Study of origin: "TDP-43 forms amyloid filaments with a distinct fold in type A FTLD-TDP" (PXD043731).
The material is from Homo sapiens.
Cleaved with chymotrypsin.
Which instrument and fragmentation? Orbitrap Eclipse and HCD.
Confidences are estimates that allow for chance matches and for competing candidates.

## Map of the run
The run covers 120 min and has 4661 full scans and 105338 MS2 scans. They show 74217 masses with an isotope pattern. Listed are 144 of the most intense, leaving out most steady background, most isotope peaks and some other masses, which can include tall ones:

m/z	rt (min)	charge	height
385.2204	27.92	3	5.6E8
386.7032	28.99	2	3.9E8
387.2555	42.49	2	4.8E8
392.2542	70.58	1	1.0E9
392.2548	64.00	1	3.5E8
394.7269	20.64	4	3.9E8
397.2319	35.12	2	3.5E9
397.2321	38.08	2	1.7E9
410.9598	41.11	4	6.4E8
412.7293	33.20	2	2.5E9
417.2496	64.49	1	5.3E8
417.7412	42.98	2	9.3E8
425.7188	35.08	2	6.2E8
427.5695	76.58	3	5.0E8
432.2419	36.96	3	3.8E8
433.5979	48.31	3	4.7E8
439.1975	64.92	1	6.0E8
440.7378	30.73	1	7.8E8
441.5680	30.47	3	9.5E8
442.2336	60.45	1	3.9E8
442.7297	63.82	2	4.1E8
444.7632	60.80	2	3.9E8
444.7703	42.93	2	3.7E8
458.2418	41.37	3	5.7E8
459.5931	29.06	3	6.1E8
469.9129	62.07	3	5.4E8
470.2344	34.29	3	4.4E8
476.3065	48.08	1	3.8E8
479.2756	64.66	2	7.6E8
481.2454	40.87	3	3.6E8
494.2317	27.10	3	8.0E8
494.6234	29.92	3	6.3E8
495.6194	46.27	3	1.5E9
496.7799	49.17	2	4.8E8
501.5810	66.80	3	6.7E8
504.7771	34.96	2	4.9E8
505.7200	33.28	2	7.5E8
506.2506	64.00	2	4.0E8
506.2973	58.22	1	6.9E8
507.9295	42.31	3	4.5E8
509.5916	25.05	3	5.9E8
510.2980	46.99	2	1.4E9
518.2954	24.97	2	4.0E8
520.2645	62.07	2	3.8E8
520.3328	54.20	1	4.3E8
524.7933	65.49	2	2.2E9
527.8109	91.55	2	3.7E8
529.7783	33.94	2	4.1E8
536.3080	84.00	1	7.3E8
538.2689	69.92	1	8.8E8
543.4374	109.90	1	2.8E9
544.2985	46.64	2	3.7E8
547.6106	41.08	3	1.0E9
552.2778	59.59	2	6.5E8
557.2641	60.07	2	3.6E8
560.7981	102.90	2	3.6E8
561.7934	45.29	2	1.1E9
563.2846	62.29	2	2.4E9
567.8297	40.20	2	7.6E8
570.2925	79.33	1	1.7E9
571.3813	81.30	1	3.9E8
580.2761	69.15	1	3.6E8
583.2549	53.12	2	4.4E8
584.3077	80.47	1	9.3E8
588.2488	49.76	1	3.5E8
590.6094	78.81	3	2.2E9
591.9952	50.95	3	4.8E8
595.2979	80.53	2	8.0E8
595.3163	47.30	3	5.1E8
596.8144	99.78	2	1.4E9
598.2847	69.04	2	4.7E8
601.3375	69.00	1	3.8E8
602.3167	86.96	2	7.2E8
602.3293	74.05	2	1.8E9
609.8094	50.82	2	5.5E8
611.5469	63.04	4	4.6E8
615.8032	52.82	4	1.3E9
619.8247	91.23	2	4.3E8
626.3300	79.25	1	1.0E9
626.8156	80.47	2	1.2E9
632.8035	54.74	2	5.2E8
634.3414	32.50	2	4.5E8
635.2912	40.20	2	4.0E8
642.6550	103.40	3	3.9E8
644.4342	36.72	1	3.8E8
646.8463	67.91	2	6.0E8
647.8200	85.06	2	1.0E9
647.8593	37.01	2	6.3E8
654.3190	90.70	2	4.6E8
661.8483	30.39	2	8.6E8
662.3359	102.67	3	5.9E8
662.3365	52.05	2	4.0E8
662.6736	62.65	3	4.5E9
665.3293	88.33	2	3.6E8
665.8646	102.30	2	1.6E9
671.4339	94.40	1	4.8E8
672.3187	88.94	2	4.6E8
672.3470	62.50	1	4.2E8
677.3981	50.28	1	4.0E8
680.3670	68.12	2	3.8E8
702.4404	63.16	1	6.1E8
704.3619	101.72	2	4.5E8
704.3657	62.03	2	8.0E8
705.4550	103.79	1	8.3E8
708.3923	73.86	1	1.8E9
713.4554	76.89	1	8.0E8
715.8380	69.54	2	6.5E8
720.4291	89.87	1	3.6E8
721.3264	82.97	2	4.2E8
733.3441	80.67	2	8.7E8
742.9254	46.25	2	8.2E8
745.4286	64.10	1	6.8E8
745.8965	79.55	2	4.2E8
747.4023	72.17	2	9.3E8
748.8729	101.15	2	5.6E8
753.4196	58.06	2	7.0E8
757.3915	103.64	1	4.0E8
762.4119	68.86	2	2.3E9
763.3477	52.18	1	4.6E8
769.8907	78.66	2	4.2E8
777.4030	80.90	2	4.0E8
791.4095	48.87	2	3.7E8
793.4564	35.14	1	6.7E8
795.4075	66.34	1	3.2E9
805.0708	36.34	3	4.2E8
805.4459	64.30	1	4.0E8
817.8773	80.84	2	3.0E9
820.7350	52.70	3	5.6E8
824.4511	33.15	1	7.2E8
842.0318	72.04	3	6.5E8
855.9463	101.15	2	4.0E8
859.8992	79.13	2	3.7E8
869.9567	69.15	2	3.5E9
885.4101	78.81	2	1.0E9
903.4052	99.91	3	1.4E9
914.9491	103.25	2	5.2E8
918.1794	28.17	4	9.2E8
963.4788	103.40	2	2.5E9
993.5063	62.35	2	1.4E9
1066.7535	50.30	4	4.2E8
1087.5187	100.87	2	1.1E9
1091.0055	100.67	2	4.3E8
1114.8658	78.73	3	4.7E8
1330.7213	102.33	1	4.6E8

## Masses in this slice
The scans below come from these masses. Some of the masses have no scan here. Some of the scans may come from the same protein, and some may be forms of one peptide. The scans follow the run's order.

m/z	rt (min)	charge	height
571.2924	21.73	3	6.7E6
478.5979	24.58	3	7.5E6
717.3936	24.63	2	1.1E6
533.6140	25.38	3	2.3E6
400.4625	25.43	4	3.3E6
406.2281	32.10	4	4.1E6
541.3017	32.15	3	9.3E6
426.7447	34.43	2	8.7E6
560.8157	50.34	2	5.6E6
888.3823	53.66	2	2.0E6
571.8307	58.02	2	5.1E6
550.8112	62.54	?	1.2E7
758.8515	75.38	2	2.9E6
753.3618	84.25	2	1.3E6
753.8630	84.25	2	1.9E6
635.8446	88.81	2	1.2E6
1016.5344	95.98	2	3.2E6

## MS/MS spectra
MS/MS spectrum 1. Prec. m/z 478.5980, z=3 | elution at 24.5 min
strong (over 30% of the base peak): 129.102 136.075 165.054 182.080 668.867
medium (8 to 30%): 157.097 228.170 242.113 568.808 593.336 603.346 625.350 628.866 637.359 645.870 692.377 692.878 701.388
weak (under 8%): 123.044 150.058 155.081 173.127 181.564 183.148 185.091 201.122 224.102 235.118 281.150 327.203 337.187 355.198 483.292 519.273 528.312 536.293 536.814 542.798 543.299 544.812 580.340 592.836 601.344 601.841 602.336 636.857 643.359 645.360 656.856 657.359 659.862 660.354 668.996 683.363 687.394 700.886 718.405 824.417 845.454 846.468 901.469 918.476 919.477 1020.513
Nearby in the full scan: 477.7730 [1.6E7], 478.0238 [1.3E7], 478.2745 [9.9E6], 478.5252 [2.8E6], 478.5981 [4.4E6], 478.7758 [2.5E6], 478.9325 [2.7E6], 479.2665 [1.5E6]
Match: PSIVGRPRHQGVM (confidence 90%)
Peak annotations: 150.058 [y1]; 157.097 [a2]; 185.091 [b2]; 519.273 [y9 2+]; 568.808 [y10 2+]; 593.336 [b11 2+]; 625.350 [y11 2+]; 659.862 [y12-H2O 2+]; 660.354 [y12-NH3 2+]; 668.867 [y12 2+]; 824.417 [y7]; 1020.513 [y9-NH3]

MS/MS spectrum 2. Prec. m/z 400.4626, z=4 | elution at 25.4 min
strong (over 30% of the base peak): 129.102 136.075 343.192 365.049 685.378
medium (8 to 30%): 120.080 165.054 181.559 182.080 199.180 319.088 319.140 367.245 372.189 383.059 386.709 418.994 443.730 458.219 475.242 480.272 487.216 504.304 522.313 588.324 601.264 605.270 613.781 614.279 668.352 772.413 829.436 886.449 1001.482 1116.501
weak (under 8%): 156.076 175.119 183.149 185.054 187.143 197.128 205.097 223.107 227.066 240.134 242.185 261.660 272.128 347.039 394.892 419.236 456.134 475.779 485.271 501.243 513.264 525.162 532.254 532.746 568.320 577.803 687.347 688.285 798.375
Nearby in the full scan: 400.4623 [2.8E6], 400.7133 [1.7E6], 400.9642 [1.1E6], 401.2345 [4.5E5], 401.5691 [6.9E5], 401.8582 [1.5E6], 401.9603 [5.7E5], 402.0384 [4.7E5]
Match: LIKQDDGGSPIRHY (confidence 99%)
Peak annotations: 136.075 [Y immonium]; 182.080 [y1]; 199.180 [a2]; 242.185 [int IK]; 319.140 [y2]; 343.192 [y5 2+]; 367.245 [int PIR]; 372.189 [y13 4+]; 386.709 [y6 2+]; 443.730 [y8 2+]; 458.219 [y12 3+]; 475.242 [y3]; 485.271 [int IKQD]; 487.216 [int KQDD]; 501.243 [y9 2+]; 504.304 [int PIRH]; 588.324 [y4]; 613.781 [y11-H2O 2+]; 614.279 [y11-NH3 2+]; 668.352 [y5-NH3]; 685.378 [y5]; 772.413 [y6]; 829.436 [y7]; 886.449 [y8]; 1001.482 [y9]; 1116.501 [y10]

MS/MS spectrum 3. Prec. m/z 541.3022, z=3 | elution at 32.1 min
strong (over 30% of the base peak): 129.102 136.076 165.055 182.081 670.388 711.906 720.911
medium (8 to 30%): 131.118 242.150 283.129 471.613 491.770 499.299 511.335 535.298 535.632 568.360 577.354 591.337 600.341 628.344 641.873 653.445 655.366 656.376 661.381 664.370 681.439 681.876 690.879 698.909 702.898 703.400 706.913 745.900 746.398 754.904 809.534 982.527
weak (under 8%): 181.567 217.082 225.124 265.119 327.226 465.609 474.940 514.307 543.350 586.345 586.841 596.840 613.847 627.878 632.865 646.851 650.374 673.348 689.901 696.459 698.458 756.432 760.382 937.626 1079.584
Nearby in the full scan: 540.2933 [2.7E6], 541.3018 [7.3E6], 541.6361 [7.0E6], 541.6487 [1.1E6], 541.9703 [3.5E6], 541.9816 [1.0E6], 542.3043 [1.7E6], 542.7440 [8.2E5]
Match: LQIRGIKKTDEGTY (confidence 99%)
Peak annotations: 136.076 [Y immonium]; 182.081 [y1]; 217.082 [int TD]; 225.124 [b2-NH3]; 242.150 [b2]; 265.119 [y2-H2O]; 283.129 [y2]; 511.335 [b4]; 535.298 [precursor-H2O 3+]; 535.632 [precursor-NH3 3+]; 568.360 [b5]; 577.354 [b10 2+]; 632.865 [b11-H2O 2+]; 641.873 [b11 2+]; 653.445 [a6]; 661.381 [b12-H2O 2+]; 670.388 [b12 2+]; 681.439 [b6]; 681.876 [y12-H2O 2+]; 690.879 [y12 2+]; 711.906 [b13-H2O 2+]; 720.911 [b13 2+]; 745.900 [y13-H2O 2+]; 746.398 [y13-NH3 2+]; 754.904 [y13 2+]; 809.534 [b7]; 937.626 [b8]

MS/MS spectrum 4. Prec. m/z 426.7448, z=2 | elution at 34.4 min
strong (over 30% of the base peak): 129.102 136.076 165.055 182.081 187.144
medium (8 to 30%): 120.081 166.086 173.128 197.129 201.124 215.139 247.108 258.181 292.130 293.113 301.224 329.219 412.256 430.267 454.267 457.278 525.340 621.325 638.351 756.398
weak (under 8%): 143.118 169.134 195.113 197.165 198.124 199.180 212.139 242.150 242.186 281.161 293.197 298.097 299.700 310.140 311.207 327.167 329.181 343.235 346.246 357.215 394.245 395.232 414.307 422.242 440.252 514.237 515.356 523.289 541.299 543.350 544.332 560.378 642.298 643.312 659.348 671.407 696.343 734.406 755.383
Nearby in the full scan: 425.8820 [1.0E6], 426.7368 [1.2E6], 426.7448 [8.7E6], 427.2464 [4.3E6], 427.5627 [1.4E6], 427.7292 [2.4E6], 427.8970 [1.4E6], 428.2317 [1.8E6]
Match: TLKSIQY (confidence 95%)
Peak annotations: 136.076 [Y immonium]; 173.128 [int SI-CO]; 182.081 [y1]; 187.144 [a2]; 197.129 [b2-H2O]; 201.124 [int SI]; 215.139 [b2]; 242.150 [int IQ]; 242.186 [int LK]; 292.130 [y2-H2O]; 293.113 [y2-NH3]; 310.140 [y2]; 311.207 [int LKS-H2O]; 329.181 [int SIQ]; 329.219 [int LKS]; 343.235 [b3]; 412.256 [b4-H2O]; 430.267 [b4]; 457.278 [int KSIQ]; 515.356 [a5]; 525.340 [b5-H2O]; 543.350 [b5]; 621.325 [y5-NH3]; 638.351 [y5]; 671.407 [b6]; 734.406 [y6-NH3]

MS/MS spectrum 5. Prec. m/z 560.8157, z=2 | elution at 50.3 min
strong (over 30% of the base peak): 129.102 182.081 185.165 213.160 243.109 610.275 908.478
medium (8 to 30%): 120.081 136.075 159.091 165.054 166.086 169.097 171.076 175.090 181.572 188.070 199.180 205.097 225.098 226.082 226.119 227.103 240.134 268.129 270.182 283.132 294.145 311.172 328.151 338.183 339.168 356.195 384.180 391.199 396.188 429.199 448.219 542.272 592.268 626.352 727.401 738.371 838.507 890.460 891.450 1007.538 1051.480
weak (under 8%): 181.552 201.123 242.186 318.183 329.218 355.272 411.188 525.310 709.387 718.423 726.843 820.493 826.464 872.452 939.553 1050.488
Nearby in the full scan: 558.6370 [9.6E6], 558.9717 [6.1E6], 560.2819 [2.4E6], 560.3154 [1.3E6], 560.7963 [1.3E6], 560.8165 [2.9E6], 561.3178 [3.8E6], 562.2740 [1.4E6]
Match: IVGLKPETTY (confidence 99%)
Peak annotations: 136.075 [Y immonium]; 182.081 [y1]; 185.165 [a2]; 213.160 [b2]; 227.103 [int PE]; 242.186 [a3]; 270.182 [b3]; 283.132 [y2]; 328.151 [int PET]; 384.180 [y3]; 429.199 [int PETT]; 592.268 [y5-H2O]; 610.275 [y5]; 738.371 [y6]; 820.493 [b8-H2O]; 838.507 [b8]; 890.460 [y8-H2O]; 891.450 [y8-NH3]; 908.478 [y8]; 939.553 [b9]; 1007.538 [y9]

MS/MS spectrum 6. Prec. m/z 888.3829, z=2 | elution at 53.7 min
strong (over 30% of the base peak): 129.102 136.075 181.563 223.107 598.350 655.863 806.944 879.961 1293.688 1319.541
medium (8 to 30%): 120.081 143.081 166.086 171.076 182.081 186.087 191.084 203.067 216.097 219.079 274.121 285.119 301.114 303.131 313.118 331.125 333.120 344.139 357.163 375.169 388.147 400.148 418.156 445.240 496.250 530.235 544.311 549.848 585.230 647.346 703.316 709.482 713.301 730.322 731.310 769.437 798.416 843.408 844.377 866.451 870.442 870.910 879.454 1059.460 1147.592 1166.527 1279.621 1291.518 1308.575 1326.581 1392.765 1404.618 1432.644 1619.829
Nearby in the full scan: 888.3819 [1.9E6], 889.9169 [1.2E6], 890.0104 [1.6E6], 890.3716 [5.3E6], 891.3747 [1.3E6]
Match: IC[+57.0215]TASNTIGQDSQSMY (confidence 90%)
Peak annotations: 136.075 [Y immonium]; 182.081 [y1]; 274.121 [b2]; 313.118 [y2]; 357.163 [b3-H2O]; 375.169 [b3]; 400.148 [y3]; 730.322 [b7-H2O]; 731.310 [b7-NH3]; 843.408 [b8-H2O]; 844.377 [b8-NH3]

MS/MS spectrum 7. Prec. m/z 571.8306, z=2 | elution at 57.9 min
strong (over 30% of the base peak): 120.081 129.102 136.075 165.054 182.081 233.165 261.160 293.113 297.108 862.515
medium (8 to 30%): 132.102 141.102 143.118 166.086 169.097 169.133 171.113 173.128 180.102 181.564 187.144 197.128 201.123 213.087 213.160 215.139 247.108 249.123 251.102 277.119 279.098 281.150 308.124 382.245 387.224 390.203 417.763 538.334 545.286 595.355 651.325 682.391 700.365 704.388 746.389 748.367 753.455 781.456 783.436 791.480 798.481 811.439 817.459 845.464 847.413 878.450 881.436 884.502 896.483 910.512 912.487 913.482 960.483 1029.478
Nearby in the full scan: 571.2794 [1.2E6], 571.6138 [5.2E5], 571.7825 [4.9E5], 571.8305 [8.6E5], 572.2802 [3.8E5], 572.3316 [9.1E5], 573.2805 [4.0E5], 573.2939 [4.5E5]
Match: APKLQGPVAVY (confidence 99%)
Peak annotations: 136.075 [Y immonium]; 141.102 [a2]; 169.097 [b2]; 182.081 [y1]; 261.160 [b5-NH3 2+]; 281.150 [y2]; 538.334 [b5]; 595.355 [b6]; 791.480 [b8]; 862.515 [b9]

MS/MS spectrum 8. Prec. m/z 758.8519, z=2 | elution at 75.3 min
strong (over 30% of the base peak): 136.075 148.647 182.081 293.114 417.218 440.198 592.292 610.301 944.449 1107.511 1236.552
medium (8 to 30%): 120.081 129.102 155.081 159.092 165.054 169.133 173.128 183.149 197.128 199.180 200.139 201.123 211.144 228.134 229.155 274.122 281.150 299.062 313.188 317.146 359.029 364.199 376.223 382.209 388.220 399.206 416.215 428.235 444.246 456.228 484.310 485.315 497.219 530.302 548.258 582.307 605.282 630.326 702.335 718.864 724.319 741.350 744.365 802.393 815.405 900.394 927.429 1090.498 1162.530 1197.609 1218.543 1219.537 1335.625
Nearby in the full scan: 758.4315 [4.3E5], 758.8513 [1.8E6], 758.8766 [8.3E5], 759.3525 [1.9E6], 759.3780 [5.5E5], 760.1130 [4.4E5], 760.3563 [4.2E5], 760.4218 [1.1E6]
Match: KSLDWNAEYEVY (confidence 99%)
Peak annotations: 136.075 [Y immonium]; 159.092 [W immonium]; 173.128 [int SL-CO]; 182.081 [y1]; 201.123 [int SL]; 281.150 [y2]; 293.114 [int EY]; 399.206 [b7-H2O 2+]; 444.246 [b4]; 630.326 [b5]; 744.365 [b6]; 815.405 [b7]; 927.429 [b8-NH3]; 944.449 [b8]; 1107.511 [b9]; 1218.543 [b10-H2O]; 1219.537 [b10-NH3]; 1236.552 [b10]; 1335.625 [b11]

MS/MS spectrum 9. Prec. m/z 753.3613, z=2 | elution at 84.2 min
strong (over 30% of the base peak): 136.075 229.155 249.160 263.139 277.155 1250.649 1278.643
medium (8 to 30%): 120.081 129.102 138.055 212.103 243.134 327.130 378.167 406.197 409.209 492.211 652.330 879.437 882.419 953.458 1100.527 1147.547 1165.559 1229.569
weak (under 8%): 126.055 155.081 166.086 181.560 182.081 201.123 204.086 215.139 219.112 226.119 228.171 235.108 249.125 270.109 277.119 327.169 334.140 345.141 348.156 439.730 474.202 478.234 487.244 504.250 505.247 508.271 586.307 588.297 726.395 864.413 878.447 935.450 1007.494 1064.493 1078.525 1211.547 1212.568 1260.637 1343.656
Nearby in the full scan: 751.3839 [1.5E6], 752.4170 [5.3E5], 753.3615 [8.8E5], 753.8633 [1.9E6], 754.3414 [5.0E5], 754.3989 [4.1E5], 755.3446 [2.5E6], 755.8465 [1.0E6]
Match: YLEFAETGSVKDF (confidence 99%)
Peak annotations: 120.081 [F immonium]; 136.075 [Y immonium]; 166.086 [y1]; 249.160 [a2]; 277.155 [b2]; 348.156 [int EFA]; 406.197 [b3]; 409.209 [y3]; 508.271 [y4]; 652.330 [y6]; 864.413 [y8-H2O]; 882.419 [y8]; 935.450 [y9-H2O]; 953.458 [y9]; 1100.527 [y10]; 1211.547 [y11-H2O]; 1229.569 [y11]

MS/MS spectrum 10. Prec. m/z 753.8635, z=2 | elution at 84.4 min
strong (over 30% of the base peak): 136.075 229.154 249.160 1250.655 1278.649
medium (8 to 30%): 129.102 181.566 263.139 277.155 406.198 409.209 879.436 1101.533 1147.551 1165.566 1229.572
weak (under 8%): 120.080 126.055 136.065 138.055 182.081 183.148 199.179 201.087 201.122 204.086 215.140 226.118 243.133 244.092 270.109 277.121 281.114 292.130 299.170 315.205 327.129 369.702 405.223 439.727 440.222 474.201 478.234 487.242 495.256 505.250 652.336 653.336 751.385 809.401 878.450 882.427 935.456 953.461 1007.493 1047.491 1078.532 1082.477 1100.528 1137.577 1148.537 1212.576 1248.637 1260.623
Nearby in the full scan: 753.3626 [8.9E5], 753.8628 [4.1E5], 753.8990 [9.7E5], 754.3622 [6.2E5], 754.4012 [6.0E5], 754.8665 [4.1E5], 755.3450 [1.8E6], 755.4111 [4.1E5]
Match: YLEFAETGSVKDF via the M+1 peak (confidence 99%)
Peak annotations: 120.080 [F immonium]; 136.075 [Y immonium]; 249.160 [a2]; 277.155 [b2]; 281.114 [y2]; 315.205 [int SVK]; 406.198 [b3]; 409.209 [y3]; 652.336 [y6]; 653.336 [y6 isotope]; 882.427 [y8]; 935.456 [y9-H2O]; 953.461 [y9]; 1100.528 [y10]; 1101.533 [y10 isotope]; 1229.572 [y11]

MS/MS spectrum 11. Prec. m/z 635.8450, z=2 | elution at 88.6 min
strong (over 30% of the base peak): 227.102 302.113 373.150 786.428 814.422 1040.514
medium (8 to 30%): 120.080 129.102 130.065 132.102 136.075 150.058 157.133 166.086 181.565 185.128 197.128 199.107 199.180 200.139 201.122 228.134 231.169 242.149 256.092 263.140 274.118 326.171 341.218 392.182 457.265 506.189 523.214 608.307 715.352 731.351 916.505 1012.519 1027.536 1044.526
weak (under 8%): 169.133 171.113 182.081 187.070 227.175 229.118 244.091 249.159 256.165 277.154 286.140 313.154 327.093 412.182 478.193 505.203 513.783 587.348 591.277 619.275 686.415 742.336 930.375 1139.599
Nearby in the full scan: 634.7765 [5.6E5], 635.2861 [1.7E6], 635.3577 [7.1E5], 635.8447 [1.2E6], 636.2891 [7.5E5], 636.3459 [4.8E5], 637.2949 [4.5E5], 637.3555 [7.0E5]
Match: C[+57.0215]RVELGVPEVL (confidence 75%)
Peak annotations: 132.102 [y1]; 231.169 [y2]; 457.265 [y4]; 715.352 [b6]; 786.428 [a7]; 814.422 [b7]; 1012.519 [a9]; 1040.514 [b9]

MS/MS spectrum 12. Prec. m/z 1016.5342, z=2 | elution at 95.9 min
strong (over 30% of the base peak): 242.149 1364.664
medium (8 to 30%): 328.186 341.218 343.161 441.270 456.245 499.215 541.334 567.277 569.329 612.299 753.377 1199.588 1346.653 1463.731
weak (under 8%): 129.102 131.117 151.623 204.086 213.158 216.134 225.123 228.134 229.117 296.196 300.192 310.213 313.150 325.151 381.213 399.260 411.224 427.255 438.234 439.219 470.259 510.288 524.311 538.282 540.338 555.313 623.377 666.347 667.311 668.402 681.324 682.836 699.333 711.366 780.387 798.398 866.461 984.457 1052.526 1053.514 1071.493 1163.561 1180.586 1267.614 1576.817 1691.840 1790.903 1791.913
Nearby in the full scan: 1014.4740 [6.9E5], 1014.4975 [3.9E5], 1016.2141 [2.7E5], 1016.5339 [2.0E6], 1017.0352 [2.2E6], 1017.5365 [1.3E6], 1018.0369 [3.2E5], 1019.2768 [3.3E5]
Match: LQVDIVPSQGEISVGESKF (confidence 99%)
Peak annotations: 213.158 [int IV]; 216.134 [int SK]; 225.123 [b2-NH3]; 228.134 [int QV]; 229.117 [int DI]; 242.149 [b2]; 300.192 [int ISV]; 310.213 [int IVP]; 313.150 [int PSQ]; 328.186 [int VDI]; 341.218 [b3]; 343.161 [int QVD]; 381.213 [y3]; 427.255 [int VDIV]; 438.234 [b4-H2O]; 439.219 [b4-NH3]; 456.245 [b4]; 499.215 [int PSQGE]; 541.334 [a5]; 567.277 [y5]; 569.329 [b5]; 612.299 [int PSQGEI]; 666.347 [y6]; 668.402 [b6]; 682.836 [y13 2+]; 753.377 [y7]; 866.461 [y8]; 1052.526 [y10]; 1163.561 [y11-NH3]; 1180.586 [y11]; 1267.614 [y12]; 1346.653 [y13-H2O]; 1364.664 [y13]; 1463.731 [y14]; 1576.817 [y15]; 1691.840 [y16]; 1790.903 [y17]; 1791.913 [y17 isotope]

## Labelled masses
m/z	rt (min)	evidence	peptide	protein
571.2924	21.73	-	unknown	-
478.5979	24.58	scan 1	PSIVGRPRHQGVM	-
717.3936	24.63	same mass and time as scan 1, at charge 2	PSIVGRPRHQGVM	-
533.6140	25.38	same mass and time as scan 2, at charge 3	LIKQDDGGSPIRHY	NCAM1
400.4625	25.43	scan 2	LIKQDDGGSPIRHY	NCAM1
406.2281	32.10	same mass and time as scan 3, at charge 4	LQIRGIKKTDEGTY	NCAM1
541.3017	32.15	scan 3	LQIRGIKKTDEGTY	NCAM1
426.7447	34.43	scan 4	TLKSIQY	NCAM1
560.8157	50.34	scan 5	IVGLKPETTY	NCAM1
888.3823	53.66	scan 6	IC[+57.0215]TASNTIGQDSQSMY	NCAM1
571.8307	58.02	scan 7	APKLQGPVAVY	NCAM1
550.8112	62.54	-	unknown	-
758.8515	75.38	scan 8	KSLDWNAEYEVY	NCAM1
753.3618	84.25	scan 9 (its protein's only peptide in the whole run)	YLEFAETGSVKDF	ATXN7L3B (rests on one peptide)
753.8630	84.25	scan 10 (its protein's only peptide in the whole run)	YLEFAETGSVKDF via the M+1 peak	ATXN7L3B (rests on one peptide)
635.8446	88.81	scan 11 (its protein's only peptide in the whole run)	C[+57.0215]RVELGVPEVL (uncertain)	GAS2L1, if the peptide is right (rests on one peptide)
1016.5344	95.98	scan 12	LQVDIVPSQGEISVGESKF	NCAM1

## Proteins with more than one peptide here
- Scans 2, 3, 4, 5, 6, 7, 8 and 12: 8 peptides of Neural cell adhesion molecule 1 (NCAM1, P13591). These scans cover residues 20-38, 174-187, 381-387, 394-409, 415-425, 573-582, 632-645 and 672-683 of its 858 residues.